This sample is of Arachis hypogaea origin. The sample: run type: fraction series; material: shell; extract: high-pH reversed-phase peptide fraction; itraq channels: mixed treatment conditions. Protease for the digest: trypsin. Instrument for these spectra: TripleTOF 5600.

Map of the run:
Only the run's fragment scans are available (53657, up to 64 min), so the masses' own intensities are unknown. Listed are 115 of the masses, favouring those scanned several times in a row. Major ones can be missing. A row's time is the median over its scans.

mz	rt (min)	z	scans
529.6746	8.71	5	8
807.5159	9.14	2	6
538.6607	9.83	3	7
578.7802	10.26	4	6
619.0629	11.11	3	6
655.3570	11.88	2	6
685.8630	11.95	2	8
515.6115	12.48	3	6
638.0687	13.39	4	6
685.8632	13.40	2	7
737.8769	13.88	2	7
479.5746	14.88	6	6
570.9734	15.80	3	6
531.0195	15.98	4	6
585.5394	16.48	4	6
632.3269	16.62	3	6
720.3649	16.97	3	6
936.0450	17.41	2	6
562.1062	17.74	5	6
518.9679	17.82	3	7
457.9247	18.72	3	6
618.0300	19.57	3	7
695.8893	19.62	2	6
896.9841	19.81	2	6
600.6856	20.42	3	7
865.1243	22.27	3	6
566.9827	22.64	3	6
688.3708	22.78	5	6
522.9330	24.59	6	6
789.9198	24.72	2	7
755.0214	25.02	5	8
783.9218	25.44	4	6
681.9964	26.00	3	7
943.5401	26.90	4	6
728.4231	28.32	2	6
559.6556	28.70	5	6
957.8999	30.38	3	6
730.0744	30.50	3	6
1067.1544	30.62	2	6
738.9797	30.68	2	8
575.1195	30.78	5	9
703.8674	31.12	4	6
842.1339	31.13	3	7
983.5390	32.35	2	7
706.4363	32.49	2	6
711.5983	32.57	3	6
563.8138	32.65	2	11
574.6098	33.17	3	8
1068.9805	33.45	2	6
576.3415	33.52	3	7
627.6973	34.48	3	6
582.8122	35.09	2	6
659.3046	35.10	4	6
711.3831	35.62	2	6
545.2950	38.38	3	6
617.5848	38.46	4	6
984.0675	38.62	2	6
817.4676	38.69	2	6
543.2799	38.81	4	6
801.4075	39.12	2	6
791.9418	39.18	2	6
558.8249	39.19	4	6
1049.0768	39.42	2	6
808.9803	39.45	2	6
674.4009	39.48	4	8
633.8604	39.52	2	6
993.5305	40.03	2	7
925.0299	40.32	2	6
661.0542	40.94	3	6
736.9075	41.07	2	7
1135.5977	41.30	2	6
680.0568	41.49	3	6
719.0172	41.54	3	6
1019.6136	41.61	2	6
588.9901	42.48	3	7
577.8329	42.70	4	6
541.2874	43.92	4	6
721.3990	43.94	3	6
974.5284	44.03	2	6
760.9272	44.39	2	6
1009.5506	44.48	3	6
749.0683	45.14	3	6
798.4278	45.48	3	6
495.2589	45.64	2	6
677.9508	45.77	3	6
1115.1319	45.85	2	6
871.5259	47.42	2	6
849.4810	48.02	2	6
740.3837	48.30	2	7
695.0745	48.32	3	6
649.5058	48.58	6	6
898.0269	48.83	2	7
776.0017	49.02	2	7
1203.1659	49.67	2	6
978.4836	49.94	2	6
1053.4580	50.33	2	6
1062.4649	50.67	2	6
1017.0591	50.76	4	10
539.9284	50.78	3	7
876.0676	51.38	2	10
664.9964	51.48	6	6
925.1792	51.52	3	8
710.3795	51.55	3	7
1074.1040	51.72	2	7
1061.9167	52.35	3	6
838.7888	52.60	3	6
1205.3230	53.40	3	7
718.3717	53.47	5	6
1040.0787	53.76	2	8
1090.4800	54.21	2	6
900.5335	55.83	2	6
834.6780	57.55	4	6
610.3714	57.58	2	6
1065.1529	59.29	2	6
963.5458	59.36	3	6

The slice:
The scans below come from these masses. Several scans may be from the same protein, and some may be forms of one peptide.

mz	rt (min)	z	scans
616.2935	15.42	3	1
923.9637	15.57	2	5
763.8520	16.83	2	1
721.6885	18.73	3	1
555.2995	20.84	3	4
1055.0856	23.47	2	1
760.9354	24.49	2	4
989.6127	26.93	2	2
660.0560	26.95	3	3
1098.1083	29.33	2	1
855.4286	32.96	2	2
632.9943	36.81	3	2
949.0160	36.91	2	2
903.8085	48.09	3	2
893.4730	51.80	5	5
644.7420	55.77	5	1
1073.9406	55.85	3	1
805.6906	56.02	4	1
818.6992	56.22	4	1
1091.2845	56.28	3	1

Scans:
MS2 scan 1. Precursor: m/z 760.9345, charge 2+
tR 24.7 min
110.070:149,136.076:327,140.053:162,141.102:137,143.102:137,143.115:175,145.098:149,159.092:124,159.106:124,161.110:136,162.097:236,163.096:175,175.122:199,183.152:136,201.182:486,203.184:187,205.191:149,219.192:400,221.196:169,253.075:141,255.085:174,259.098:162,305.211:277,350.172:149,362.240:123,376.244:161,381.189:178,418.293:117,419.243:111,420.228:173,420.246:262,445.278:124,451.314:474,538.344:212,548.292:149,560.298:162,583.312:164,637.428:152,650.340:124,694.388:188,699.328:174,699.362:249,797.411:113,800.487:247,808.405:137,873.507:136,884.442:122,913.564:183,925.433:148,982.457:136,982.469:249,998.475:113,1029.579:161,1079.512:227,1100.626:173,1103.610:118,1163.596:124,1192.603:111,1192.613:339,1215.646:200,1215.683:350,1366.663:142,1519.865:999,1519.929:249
Best match: none found

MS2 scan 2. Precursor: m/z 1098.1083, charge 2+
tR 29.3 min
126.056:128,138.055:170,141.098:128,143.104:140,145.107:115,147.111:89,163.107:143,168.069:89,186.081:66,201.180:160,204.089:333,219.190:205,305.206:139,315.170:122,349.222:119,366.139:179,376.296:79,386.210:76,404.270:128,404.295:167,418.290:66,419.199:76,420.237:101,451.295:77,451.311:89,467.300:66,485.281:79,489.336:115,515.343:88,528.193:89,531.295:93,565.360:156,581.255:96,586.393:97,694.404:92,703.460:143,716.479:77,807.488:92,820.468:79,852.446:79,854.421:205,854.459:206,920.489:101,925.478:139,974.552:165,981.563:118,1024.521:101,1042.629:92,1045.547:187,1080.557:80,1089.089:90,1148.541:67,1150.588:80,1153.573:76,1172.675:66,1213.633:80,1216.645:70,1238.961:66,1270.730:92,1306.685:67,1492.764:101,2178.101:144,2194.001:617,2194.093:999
Best match: [iTRAQ8plex]-VQALEEANNDLENK[iTRAQ8plex]
Chance of being right: 0.90
Protein: Keratin, type I cytoskeletal 9 (KRT9, P35527, Homo sapiens) (or a close relative), a common contaminant
Labelled peaks: 974.55 b6, 565.36 y2, 807.49 y4, 694.40 y3, 1089.09 precursor-H2O²⁺, 451.31 y1, 1150.59 y7

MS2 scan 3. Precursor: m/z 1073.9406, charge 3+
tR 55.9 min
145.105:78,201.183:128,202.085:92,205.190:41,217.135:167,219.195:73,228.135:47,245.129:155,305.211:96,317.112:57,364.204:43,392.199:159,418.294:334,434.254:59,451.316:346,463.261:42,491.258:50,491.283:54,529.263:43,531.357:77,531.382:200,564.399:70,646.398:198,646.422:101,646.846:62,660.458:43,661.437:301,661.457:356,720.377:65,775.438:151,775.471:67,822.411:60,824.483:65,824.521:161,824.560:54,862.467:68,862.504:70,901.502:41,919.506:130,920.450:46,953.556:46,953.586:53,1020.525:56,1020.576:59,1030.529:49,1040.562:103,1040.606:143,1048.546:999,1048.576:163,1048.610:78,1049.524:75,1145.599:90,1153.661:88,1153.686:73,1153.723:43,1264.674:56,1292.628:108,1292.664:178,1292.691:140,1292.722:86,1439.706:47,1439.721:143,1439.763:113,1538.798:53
Best match: [iTRAQ8plex]-LIDESGEPFFVLNSDVISEYPLK[iTRAQ8plex]
Chance of being right: 0.99
Protein: mannose-1-phosphate guanylyltransferase (Ahy_A07g032032, A0A444YCY5)
Labelled peaks: 1048.55 b7, 661.46 y3, 451.32 y1, 418.29 b1, 531.38 b2, 646.40 b3, 1292.66 b9, 217.14 int. PF-CO, 824.52 y4, 245.13 int. PF, 775.44 b4, 1439.72 b10, 1040.61 y6, 919.51 b6, 305.21 tag ion, 1145.60 b8, 1153.69 y7, 564.40 y2, 862.47 b5, 1264.67 a9, 1538.80 b11, 1030.53 b7-H2O, 228.14 int. LN, 953.56 y5, 901.50 b6-H2O

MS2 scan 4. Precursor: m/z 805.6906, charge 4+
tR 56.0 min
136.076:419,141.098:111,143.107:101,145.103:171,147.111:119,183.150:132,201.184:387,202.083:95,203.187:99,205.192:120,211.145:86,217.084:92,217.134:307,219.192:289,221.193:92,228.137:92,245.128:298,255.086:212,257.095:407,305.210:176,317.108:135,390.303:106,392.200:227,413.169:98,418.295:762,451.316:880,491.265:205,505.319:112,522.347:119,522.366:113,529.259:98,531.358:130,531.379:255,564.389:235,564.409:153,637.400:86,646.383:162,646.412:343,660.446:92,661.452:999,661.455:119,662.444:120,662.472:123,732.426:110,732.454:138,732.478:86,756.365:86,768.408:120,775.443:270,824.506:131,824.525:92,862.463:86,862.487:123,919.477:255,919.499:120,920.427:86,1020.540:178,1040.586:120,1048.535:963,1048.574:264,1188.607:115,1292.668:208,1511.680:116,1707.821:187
The same neutral mass as scan 3, in a different charge state and at about the same time. Shared peaks include scan 3's b6, b7, b9, y1, y2, y3, y4 and y6.
Best match: [iTRAQ8plex]-LIDESGEPFFVLNSDVISEYPLK[iTRAQ8plex]
Chance of being right: 0.99
Protein: mannose-1-phosphate guanylyltransferase (Ahy_A07g032032, A0A444YCY5)
Labelled peaks: 1048.54 b7, 451.32 y1, 418.30 b1, 136.08 imm. Y, 646.41 b3, 775.44 b4, 531.38 b2, 1292.67 b9, 491.27 int. PFFV, 305.21 tag ion, 564.41 y2, 317.11 int. NSD, 862.49 b5, 919.50 b6, 1040.59 y6, 661.46 y3, 390.30 a1, 824.53 y4

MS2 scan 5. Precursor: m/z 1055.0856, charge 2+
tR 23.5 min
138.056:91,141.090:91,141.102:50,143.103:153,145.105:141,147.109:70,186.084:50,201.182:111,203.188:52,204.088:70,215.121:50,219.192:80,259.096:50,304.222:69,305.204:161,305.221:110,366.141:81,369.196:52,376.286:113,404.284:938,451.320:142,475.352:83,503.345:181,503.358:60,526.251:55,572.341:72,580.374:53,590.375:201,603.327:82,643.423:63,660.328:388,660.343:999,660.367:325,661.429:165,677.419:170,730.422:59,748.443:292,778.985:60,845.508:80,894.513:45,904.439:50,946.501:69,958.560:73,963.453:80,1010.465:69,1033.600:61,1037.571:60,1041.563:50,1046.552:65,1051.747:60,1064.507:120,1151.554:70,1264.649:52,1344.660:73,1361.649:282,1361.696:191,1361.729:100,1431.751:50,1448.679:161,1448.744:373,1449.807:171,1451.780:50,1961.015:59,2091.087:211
Best match: [iTRAQ8plex]-VVSASPLSTTSDGPPSFR
Chance of being right: 0.99
Protein: PB1-like domain-containing protein (Ahy_A08g040669, A0A445BZZ4)
Labelled peaks: 660.34 y6, 404.28 b1, 748.44 b5, 1361.65 y13, 590.38 b3, 503.35 b2, 661.43 b4, 1448.68 y14, 1064.51 y10, 376.29 a1, 475.35 a2, 603.33 y5, 845.51 b6, 963.45 y9, 1344.66 y13-NH3, 1151.55 y11, 1046.55 precursor-NH3²⁺, 1431.75 b12-H2O

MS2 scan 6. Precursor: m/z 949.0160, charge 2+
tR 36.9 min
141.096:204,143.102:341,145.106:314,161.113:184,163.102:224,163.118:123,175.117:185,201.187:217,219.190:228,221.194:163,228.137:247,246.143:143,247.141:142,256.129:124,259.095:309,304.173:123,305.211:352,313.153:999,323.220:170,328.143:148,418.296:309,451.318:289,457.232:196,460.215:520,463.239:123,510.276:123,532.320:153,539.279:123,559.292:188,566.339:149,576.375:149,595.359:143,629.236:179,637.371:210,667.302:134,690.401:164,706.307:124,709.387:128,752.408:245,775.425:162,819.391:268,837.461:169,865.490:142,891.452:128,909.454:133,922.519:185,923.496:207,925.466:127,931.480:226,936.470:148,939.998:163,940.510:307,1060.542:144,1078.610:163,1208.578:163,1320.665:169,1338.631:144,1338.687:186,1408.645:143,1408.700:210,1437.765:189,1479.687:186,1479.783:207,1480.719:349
Best match: [iTRAQ8plex]-IASNFLQLGSEEER
Chance of being right: 0.99
Protein: BSD domain-containing protein (Ahy_A01g003342, A0A445ESZ7)
Labelled peaks: 305.21 tag ion, 418.30 b1, 819.39 y7, 1479.69 y13, 175.12 y1, 837.46 b5, 690.40 b4, 940.00 precursor-H2O²⁺, 1078.61 b7, 576.38 b3, 1060.54 y9, 1408.65 y12, 706.31 y6

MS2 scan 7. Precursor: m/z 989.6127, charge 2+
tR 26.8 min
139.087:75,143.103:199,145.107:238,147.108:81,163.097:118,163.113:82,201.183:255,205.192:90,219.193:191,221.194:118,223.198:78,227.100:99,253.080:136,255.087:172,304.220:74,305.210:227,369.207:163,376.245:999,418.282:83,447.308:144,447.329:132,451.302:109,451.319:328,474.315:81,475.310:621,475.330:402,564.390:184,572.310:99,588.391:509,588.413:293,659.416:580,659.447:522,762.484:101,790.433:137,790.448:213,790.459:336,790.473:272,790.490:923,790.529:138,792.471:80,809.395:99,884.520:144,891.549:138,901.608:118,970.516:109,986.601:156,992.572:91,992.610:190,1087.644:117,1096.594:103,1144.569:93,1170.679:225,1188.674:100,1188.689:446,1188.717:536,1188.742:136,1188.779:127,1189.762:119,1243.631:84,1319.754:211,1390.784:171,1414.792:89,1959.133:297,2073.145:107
Best match: [iTRAQ8plex]-AVIAMPVTTPEIK[iTRAQ8plex]
Chance of being right: 0.99
Protein: Threonine dehydratase (Ahy_A02g005563, A0A445E7H4)
Labelled peaks: 376.25 b1, 790.49 y4, 475.31 b2, 1188.72 y8, 659.45 b4, 1188.69 b9, 451.32 y1, 588.41 b3, 790.47 b5, 1170.68 b9-H2O, 1319.75 y9, 992.61 y6, 1390.78 y10, 986.60 b7, 891.55 y5, 447.33 a2, 1087.64 b8, 762.48 a5, 1414.79 b11

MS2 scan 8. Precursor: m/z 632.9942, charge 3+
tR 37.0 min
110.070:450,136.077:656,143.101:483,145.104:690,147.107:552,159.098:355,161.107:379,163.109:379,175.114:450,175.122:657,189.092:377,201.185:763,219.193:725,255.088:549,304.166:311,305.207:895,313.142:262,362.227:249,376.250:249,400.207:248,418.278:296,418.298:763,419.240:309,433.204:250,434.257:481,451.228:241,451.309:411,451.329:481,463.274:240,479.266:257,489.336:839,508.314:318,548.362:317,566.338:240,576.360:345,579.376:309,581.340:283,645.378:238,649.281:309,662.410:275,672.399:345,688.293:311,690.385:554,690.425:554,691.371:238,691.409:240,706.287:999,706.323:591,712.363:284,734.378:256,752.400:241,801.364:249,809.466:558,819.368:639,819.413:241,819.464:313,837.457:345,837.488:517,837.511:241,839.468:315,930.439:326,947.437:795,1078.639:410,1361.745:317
The same neutral mass as scan 6, in a different charge state and at about the same time. Shared peaks include that scan's b1, b3 and y1.
Best match: [iTRAQ8plex]-IASNFLQLGSEEER
Chance of being right: 0.99
Protein: BSD domain-containing protein (Ahy_A01g003342, A0A445ESZ7)
Labelled peaks: 706.29 y6, 489.34 b2, 947.44 y8, 418.30 b1, 175.12 y1, 837.49 b5, 1078.64 b7, 672.40 b4-H2O, 576.36 b3, 548.36 a3, 819.46 b5-H2O, 304.17 y2, 688.29 y6-H2O, 649.28 y5, 433.20 y3, 801.36 y7-H2O

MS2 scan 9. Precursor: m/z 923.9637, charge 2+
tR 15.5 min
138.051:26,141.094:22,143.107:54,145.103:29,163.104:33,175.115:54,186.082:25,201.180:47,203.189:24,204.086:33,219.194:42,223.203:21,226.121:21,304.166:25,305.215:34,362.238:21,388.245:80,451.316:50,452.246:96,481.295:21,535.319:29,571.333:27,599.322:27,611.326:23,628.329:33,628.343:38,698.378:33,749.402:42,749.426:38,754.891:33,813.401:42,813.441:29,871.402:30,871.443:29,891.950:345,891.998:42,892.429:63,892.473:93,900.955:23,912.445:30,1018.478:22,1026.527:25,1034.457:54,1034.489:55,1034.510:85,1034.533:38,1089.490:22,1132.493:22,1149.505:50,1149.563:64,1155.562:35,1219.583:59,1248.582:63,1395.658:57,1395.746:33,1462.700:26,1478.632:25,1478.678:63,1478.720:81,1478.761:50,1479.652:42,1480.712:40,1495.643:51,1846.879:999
Best match: [iTRAQ8plex]-M[Oxidation]FVDYNEPQVER
Chance of being right: 0.99
Protein: Aconitate hydratase (Ahy_Scaffold1g107159, A0A444WUR2)
Labelled peaks: 891.95 precursor-CH4SO²⁺, 452.25 b1, 1248.58 y10, 1219.58 b7, 1395.66 y11, 1034.49 y8, 1149.51 y9, 813.40 b4, 628.34 y5, 1155.56 b7-CH4SO, 305.22 tag ion, 698.38 b3, 535.32 b2-CH4SO, 871.44 y7, 599.32 b2, 304.17 y2, 1026.53 b6-CH4SO, 611.33 y5-NH3, 1132.49 y9-NH3

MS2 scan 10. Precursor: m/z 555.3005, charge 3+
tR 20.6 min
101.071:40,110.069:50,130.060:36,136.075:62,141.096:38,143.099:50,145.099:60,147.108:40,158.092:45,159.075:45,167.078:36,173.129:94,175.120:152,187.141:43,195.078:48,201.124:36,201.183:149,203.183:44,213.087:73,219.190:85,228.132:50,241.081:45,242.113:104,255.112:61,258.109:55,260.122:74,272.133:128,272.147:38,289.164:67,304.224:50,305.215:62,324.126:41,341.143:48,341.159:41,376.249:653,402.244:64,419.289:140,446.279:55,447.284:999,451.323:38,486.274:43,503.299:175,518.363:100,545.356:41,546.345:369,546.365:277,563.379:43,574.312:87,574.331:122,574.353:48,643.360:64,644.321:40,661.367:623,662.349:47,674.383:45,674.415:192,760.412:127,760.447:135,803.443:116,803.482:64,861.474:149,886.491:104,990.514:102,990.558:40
Best match: [iTRAQ8plex]-AAVQETVSATLNR
Chance of being right: 0.99
Protein: Photosynthesis system II assembly factor Ycf48/Hcf136-like domain-containing protein (Ahy_B03g067815, A0A445A7Z3)
Labelled peaks: 447.28 b2, 376.25 b1, 661.37 y6, 546.37 b3, 674.42 b4, 503.30 y4, 175.12 y1, 861.47 y8, 419.29 a2, 272.13 y2-NH3, 574.33 y5, 803.44 b5, 886.49 b6-H2O, 242.11 int. SAT-H2O, 990.51 y9, 518.36 a3, 173.13 int. TV-CO, 260.12 int. SAT, 289.16 y2, 402.24 y3, 643.36 y6-H2O, 305.22 tag ion, 258.11 int. QE, 158.09 y1-NH3, 159.08 int. SA, 486.27 y4-NH3, 101.07 imm. Q, 201.12 int. TV

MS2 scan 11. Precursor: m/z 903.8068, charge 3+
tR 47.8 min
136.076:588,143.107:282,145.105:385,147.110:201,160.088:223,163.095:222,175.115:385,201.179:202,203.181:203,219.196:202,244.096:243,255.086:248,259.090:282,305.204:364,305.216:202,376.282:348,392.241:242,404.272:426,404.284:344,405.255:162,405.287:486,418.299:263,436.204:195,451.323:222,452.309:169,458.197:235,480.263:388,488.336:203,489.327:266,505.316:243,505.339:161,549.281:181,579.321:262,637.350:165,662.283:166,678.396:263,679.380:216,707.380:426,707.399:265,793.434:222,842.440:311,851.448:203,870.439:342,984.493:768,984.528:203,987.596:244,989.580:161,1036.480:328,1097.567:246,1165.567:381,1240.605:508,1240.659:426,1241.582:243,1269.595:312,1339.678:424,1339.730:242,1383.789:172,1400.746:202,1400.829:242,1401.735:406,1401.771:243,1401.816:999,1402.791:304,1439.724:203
Best match: [iTRAQ8plex]-SLSDYNLNGVVGFNEDVVSFAR selected as M+3
Chance of being right: 0.55
Other contenders: [iTRAQ8plex]-SLSDYNLN[Deamidated]GVVGFNEDVVSFAR selected as M+2, 0.45
Protein: BSD domain-containing protein (Ahy_A01g003342, A0A445ESZ7)
Labelled peaks (first sequence): 984.49 b6, 136.08 imm. Y, 1240.61 y11, 707.38 b4, 1339.68 y12, 480.26 y4, 1165.57 y10-H2O, 870.44 b5, 678.40 y6, 579.32 y5, 1097.57 b7, 392.24 b1, 793.43 y7

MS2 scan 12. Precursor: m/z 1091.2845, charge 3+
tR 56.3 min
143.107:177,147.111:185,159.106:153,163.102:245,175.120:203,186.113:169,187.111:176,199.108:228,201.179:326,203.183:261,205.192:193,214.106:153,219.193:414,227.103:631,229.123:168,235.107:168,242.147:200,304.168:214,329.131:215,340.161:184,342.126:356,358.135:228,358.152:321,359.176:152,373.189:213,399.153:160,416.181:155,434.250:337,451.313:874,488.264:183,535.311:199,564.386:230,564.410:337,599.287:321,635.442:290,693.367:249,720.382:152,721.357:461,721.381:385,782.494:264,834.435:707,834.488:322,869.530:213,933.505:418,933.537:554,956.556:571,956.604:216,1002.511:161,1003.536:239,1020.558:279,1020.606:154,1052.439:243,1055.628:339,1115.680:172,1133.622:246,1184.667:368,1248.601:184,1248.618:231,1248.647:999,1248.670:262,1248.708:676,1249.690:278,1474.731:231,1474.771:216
Best match: [iTRAQ8plex]-ETGELVSLDPEMLQLQEVSSFALK[iTRAQ8plex]
Chance of being right: 0.99
Protein: EF-hand domain-containing protein (Ahy_B09g097843, A0A444XQJ0)
Labelled peaks: 451.31 y1, 834.44 b5, 956.56 y6, 721.36 b4, 933.51 b6, 1184.67 y8, 342.13 int. DPE, 1055.63 y7, 434.25 b1, 564.41 y2, 635.44 y3, 1020.56 b7, 782.49 y4, 1248.67 b9, 693.37 a4, 1133.62 b8, 1003.54 y15-H2O²⁺, 1474.77 b11, 373.19 int. MLQ, 869.53 y5, 535.31 b2, 1002.51 b7-H2O

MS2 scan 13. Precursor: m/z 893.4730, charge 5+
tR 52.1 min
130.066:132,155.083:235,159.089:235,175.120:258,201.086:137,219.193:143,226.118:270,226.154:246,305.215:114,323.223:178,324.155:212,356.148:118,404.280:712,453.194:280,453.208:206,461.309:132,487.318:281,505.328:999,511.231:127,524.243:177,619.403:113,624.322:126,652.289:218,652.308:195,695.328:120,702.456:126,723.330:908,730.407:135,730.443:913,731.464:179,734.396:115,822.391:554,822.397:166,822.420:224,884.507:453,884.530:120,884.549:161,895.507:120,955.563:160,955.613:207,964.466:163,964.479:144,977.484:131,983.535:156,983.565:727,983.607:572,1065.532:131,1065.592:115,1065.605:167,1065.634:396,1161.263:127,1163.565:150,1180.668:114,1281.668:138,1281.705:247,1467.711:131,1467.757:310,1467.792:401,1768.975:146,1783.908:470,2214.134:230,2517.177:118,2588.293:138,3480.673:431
Best match: unidentified

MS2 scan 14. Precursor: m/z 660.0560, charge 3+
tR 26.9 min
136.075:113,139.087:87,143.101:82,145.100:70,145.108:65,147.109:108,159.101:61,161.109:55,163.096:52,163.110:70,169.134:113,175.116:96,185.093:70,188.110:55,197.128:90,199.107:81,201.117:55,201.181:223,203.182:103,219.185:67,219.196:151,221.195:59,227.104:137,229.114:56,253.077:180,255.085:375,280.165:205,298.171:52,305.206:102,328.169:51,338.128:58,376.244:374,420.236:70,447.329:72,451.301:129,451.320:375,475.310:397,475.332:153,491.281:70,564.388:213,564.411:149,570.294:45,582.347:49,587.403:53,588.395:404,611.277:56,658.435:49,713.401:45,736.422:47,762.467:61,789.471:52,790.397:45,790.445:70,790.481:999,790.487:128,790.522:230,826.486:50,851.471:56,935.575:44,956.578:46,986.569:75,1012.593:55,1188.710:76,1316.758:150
Same neutral mass as scan 7, in a different charge state and at about the same time. Recurring here: scan 7's b1, b2, b5, b9, y1 and y4.
Best match: [iTRAQ8plex]-AVIAMPVTTPEIK[iTRAQ8plex]
Chance of being right: 0.99
Protein: Threonine dehydratase (Ahy_A02g005563, A0A445E7H4)
Labelled peaks: 790.48 b5, 588.40 b3, 475.31 b2, 451.32 y1, 376.24 b1, 564.41 y2, 790.49 y4, 1188.71 b9, 447.33 a2, 328.17 int. MPV

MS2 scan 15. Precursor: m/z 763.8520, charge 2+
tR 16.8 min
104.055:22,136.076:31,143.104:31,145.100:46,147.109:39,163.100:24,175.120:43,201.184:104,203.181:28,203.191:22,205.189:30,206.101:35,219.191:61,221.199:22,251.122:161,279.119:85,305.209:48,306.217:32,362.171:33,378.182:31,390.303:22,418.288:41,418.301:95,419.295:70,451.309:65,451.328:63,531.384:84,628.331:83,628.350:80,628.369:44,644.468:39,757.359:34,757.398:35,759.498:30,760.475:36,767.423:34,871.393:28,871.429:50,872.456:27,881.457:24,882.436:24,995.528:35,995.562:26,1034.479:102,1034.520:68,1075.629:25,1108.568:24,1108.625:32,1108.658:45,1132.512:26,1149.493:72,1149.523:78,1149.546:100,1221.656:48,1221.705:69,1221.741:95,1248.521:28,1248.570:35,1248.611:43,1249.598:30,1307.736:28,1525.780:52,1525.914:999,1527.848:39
Against scan 9, the neutral mass is about 320.22 Da lighter. Shared peaks include that scan's y5, y7, y8, y9 and y10.
Best match: MFVDYNEPQVER
Chance of being right: 0.99
Protein: Aconitate hydratase (Ahy_Scaffold1g107159, A0A444WUR2)
Labelled peaks: 251.12 a2, 1034.48 y8, 279.12 b2, 628.35 y5, 1149.52 y9, 871.43 y7, 175.12 y1, 1248.57 y10, 757.40 y6, 136.08 imm. Y, 378.18 b3, 1132.51 y9-NH3, 104.06 imm. M

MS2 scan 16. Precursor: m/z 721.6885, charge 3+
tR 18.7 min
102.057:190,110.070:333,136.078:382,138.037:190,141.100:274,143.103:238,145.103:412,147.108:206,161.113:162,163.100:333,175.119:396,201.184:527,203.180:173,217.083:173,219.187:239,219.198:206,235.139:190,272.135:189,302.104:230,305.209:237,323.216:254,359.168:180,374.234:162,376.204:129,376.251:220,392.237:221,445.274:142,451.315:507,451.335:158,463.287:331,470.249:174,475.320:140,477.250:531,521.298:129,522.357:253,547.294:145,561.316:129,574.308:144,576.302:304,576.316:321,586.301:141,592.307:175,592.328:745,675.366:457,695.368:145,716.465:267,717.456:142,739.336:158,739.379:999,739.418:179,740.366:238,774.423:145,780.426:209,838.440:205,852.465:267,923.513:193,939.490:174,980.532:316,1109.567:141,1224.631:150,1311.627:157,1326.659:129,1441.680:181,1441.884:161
Best match: [iTRAQ8plex]-SAEM[Oxidation]VTDEGAIYVTSNR
Chance of being right: 0.99
Protein: Photosynthesis system II assembly factor Ycf48/Hcf136-like domain-containing protein (Ahy_B03g067815, A0A445A7Z3)
Labelled peaks: 739.38 y6, 592.33 b3, 477.25 y4, 675.37 b4-CH4SO, 175.12 y1, 136.08 imm. Y, 463.29 b2, 576.32 y5, 980.53 y9, 852.47 y7, 302.10 int. DEG, 838.44 b5, 923.51 y8, 102.06 imm. E, 272.14 y2-NH3, 359.17 y3-NH3, 939.49 b6, 1311.63 b10, 574.31 b3-H2O, 445.27 b2-H2O, 1109.57 y10, 376.20 y3

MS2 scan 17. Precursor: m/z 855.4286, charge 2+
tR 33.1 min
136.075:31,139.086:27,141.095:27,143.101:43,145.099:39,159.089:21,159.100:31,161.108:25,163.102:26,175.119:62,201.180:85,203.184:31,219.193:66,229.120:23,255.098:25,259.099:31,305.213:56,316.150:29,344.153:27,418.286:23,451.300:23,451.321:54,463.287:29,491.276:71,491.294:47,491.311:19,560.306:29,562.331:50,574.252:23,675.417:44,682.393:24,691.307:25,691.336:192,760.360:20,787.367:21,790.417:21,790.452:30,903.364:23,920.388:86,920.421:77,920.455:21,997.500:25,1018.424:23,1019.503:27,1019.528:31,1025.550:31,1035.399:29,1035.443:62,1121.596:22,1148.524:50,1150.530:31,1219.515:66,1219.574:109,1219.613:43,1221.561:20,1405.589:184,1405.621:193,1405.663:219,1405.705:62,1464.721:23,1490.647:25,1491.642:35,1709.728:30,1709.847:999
Best match: [iTRAQ8plex]-WAIDNDMWQAR
Chance of being right: 0.99
Protein: Peptidase S9 prolyl oligopeptidase catalytic domain-containing protein (Ahy_A10g048149, A0A445B4E2)
Labelled peaks: 1709.85 precursor, 691.34 y5, 1219.57 y10, 920.39 y7, 175.12 y1, 1035.44 y8, 305.21 tag ion, 562.33 b2, 1148.52 y9, 491.29 b1, 675.42 b3, 1150.53 b7, 790.45 b4, 1019.50 b6, 903.36 y7-NH3, 1018.42 y8-NH3, 159.09 imm. W

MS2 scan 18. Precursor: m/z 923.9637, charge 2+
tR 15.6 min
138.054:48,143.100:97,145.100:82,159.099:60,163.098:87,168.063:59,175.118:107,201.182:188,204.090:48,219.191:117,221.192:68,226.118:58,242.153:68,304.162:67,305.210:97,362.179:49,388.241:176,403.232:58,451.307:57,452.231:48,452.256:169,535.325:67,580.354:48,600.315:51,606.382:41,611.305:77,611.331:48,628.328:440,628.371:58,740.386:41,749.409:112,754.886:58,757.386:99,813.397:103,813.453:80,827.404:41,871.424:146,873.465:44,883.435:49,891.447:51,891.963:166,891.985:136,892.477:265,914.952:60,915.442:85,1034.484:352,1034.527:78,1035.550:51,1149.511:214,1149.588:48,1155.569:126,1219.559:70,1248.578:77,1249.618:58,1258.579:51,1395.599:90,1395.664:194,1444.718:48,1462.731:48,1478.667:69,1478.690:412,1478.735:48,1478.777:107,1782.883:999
The same precursor as scan 9 and at about the same time. Recurring here: scan 9's b4, b7, y2, y7, y8, y9, y10 and y11.
Best match: [iTRAQ8plex]-M[Oxidation]FVDYNEPQVER
Chance of being right: 0.99
Protein: Aconitate hydratase (Ahy_Scaffold1g107159, A0A444WUR2)
Labelled peaks: 1034.48 y8, 1149.51 y9, 1395.66 y11, 452.26 b1, 871.42 y7, 749.41 b4-CH4SO, 175.12 y1, 813.40 b4, 757.39 y6, 305.21 tag ion, 915.44 precursor-NH3²⁺, 611.31 y5-NH3, 1248.58 y10, 1219.56 b7, 304.16 y2, 914.95 precursor-H2O²⁺, 403.23 y3

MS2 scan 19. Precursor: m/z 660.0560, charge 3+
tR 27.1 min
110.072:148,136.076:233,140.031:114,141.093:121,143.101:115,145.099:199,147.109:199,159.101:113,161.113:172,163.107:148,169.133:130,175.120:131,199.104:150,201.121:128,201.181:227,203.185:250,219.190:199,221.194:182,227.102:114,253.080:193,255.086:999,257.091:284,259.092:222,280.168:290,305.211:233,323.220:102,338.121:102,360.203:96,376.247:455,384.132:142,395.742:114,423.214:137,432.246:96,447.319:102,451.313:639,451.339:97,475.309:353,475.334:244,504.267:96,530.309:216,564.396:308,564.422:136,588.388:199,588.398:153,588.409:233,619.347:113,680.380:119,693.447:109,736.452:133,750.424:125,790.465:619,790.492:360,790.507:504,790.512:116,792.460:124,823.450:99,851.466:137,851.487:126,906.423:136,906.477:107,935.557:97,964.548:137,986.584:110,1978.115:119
Same precursor as scan 14 and at about the same time. The peaks in common include scan 14's b1, b2, b3, b5 and y1.
Best match: [iTRAQ8plex]-AVIAMPVTTPEIK[iTRAQ8plex]
Chance of being right: 0.99
Protein: Threonine dehydratase (Ahy_A02g005563, A0A445E7H4)
Labelled peaks: 451.31 y1, 376.25 b1, 790.49 b5, 475.31 b2, 564.40 y2, 305.21 tag ion, 588.40 b3, 395.74 y4²⁺, 986.58 b7, 693.45 y3, 447.32 a2

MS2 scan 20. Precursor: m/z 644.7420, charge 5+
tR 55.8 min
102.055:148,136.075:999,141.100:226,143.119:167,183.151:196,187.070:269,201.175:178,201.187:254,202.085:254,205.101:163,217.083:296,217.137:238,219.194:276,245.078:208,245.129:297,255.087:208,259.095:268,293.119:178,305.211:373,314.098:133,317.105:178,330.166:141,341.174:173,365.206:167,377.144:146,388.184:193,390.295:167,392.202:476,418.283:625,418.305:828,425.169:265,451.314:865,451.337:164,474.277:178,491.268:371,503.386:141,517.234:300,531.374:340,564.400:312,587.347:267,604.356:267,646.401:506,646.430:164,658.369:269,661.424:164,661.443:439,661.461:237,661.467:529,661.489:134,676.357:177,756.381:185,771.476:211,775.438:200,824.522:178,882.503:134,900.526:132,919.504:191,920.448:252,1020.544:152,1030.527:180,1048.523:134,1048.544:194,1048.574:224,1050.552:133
The same neutral mass as scan 4, in a different charge state and at about the same time. The peaks in common include that scan's b3, b4, b6, b7, y1, y2, y3 and y4.
Best match: [iTRAQ8plex]-LIDESGEPFFVLNSDVISEYPLK[iTRAQ8plex]
Chance of being right: 0.90
Protein: mannose-1-phosphate guanylyltransferase (Ahy_A07g032032, A0A444YCY5)
Labelled peaks: 136.08 imm. Y, 451.31 y1, 418.31 b1, 646.40 b3, 305.21 tag ion, 531.37 b2, 564.40 y2, 661.46 y3, 775.44 b4, 1048.54 b7, 919.50 b6, 1030.53 b7-H2O, 824.52 y4, 390.30 a1, 1020.54 a7, 102.06 imm. E, 503.39 a2, 330.17 int. ISE, 882.50 y13-NH3²⁺

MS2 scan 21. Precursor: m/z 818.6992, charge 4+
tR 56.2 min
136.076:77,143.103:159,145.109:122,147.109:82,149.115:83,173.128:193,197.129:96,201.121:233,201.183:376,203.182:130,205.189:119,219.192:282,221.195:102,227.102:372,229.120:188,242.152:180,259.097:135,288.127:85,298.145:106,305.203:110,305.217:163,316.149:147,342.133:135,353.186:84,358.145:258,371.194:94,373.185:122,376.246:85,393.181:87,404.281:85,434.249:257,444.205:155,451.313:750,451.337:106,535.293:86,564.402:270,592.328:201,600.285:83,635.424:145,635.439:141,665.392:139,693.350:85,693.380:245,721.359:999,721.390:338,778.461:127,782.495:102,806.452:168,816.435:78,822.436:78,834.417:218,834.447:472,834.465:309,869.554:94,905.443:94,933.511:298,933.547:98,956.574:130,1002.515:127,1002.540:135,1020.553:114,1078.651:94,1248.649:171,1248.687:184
Same neutral mass as scan 12, at another charge and at about the same time. Shared peaks include scan 12's b6, b7, b9, y1, y2, y3, y4 and y6.
Best match: [iTRAQ8plex]-ETGELVSLDPEMLQLQEVSSFALK[iTRAQ8plex]
Chance of being right: 0.99
Protein: EF-hand domain-containing protein (Ahy_B09g097843, A0A444XQJ0)
Labelled peaks: 721.36 b4, 451.31 y1, 834.45 b5, 933.51 b6, 564.40 y2, 434.25 b1, 592.33 b3, 1248.65 b9, 806.45 a5, 444.21 int. QEVS, 316.15 int. SLD, 635.44 y3, 1002.54 b7-H2O, 956.57 y6, 373.19 int. MLQ, 1020.55 b7, 782.50 y4, 869.55 y5, 535.29 b2, 816.44 b5-H2O

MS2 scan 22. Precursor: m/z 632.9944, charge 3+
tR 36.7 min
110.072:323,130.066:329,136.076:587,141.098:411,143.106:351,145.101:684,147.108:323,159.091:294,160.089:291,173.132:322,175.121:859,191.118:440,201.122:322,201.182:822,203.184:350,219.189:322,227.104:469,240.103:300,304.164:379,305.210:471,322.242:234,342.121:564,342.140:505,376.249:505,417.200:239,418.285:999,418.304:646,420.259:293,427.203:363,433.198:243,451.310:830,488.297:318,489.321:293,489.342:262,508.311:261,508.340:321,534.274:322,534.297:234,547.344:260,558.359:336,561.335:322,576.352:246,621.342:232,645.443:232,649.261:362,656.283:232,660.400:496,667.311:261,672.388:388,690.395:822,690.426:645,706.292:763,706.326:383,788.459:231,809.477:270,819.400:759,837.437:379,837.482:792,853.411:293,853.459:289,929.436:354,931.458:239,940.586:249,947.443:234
Same precursor as scan 8 and at about the same time. Shared peaks include that scan's b1, b2, b5, y1, y2, y3, y6 and y8.
Best match: [iTRAQ8plex]-IASNFLQLGSEEER
Chance of being right: 0.99
Protein: BSD domain-containing protein (Ahy_A01g003342, A0A445ESZ7)
Labelled peaks: 175.12 y1, 837.48 b5, 706.29 y6, 819.40 y7, 418.30 b1, 690.43 b4, 672.39 b4-H2O, 304.16 y2, 929.44 y8-H2O, 558.36 b3-H2O, 489.34 b2, 433.20 y3, 947.44 y8

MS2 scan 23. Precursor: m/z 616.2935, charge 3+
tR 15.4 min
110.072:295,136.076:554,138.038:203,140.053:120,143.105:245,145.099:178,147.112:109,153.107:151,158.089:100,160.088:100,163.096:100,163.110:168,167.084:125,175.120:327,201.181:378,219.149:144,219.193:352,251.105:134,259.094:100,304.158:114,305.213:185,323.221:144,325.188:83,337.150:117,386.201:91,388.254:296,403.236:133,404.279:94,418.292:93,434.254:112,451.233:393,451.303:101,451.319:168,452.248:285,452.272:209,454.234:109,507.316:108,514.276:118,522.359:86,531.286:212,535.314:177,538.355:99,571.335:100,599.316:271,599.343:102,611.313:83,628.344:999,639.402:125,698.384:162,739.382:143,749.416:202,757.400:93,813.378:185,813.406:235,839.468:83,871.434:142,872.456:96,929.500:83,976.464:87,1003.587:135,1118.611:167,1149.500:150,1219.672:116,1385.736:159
The same neutral mass as scan 9, in a different charge state and at about the same time. The peaks in common include that scan's b1, b2, b3, b4, y2, y5, y7 and y9.
Best match: [iTRAQ8plex]-M[Oxidation]FVDYNEPQVER
Chance of being right: 0.99
Protein: Aconitate hydratase (Ahy_Scaffold1g107159, A0A444WUR2)
Labelled peaks: 628.34 y5, 136.08 imm. Y, 175.12 y1, 452.25 b1, 599.32 b2, 813.41 b4, 531.29 y4, 749.42 b4-CH4SO, 305.21 tag ion, 535.31 b2-CH4SO, 698.38 b3, 1149.50 y9, 739.38 y6-H2O, 871.43 y7, 403.24 y3, 304.16 y2, 386.20 y3-NH3, 976.46 b5, 611.31 y5-NH3, 325.19 int. PQV

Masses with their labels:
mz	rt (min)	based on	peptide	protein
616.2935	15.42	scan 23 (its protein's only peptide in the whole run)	[iTRAQ8plex]-M[Oxidation]FVDYNEPQVER	Aconitate hydratase (A0A444WUR2) (rests on one peptide)
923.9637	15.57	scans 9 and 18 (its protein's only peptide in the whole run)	[iTRAQ8plex]-M[Oxidation]FVDYNEPQVER	Aconitate hydratase (A0A444WUR2) (rests on one peptide)
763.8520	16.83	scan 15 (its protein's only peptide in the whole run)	MFVDYNEPQVER	Aconitate hydratase (A0A444WUR2) (rests on one peptide)
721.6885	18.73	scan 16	[iTRAQ8plex]-SAEM[Oxidation]VTDEGAIYVTSNR	Photosynthesis system II assembly factor Ycf48/Hcf136-like domain-containing protein (A0A445A7Z3)
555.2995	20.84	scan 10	[iTRAQ8plex]-AAVQETVSATLNR	Photosynthesis system II assembly factor Ycf48/Hcf136-like domain-containing protein (A0A445A7Z3)
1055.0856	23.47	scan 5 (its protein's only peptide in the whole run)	[iTRAQ8plex]-VVSASPLSTTSDGPPSFR	PB1-like domain-containing protein (A0A445BZZ4) (rests on one peptide)
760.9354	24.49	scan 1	no label	-
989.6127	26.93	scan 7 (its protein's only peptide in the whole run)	[iTRAQ8plex]-AVIAMPVTTPEIK[iTRAQ8plex]	Threonine dehydratase (A0A445E7H4) (rests on one peptide)
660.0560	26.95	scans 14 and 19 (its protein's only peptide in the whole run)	[iTRAQ8plex]-AVIAMPVTTPEIK[iTRAQ8plex]	Threonine dehydratase (A0A445E7H4) (rests on one peptide)
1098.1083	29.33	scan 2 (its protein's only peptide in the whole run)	[iTRAQ8plex]-VQALEEANNDLENK[iTRAQ8plex]	KRT9 of Homo sapiens (or a close relative), a contaminant (rests on one peptide)
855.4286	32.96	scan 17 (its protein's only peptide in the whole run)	[iTRAQ8plex]-WAIDNDMWQAR	Peptidase S9 prolyl oligopeptidase catalytic domain-containing protein (A0A445B4E2) (rests on one peptide)
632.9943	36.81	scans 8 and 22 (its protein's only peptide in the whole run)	[iTRAQ8plex]-IASNFLQLGSEEER	BSD domain-containing protein (A0A445ESZ7) (rests on one peptide)
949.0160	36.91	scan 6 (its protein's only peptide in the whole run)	[iTRAQ8plex]-IASNFLQLGSEEER	BSD domain-containing protein (A0A445ESZ7) (rests on one peptide)
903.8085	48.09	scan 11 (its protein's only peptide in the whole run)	[iTRAQ8plex]-SLSDYNLNGVVGFNEDVVSFAR selected as M+3 (uncertain)	BSD domain-containing protein (A0A445ESZ7) (rests on one peptide)
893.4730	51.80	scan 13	no label	-
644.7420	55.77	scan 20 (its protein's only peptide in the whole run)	[iTRAQ8plex]-LIDESGEPFFVLNSDVISEYPLK[iTRAQ8plex]	mannose-1-phosphate guanylyltransferase (A0A444YCY5) (rests on one peptide)
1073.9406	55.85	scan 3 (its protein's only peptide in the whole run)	[iTRAQ8plex]-LIDESGEPFFVLNSDVISEYPLK[iTRAQ8plex]	mannose-1-phosphate guanylyltransferase (A0A444YCY5) (rests on one peptide)
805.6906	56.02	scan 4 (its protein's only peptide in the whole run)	[iTRAQ8plex]-LIDESGEPFFVLNSDVISEYPLK[iTRAQ8plex]	mannose-1-phosphate guanylyltransferase (A0A444YCY5) (rests on one peptide)
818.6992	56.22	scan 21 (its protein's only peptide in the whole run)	[iTRAQ8plex]-ETGELVSLDPEMLQLQEVSSFALK[iTRAQ8plex]	EF-hand domain-containing protein (A0A444XQJ0) (rests on one peptide)
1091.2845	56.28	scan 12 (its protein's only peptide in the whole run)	[iTRAQ8plex]-ETGELVSLDPEMLQLQEVSSFALK[iTRAQ8plex]	EF-hand domain-containing protein (A0A444XQJ0) (rests on one peptide)

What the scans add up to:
- Scans 6, 8, 11 and 22: 2 peptides of BSD domain-containing protein (Ahy_A01g003342, A0A445ESZ7). These scans cover residues 147-182 of its 517 residues.
- Scans 10 and 16: 2 peptides of Photosynthesis system II assembly factor Ycf48/Hcf136-like domain-containing protein (Ahy_B03g067815, A0A445A7Z3). These scans cover residues 212-228 and 234-246 of its 416 residues.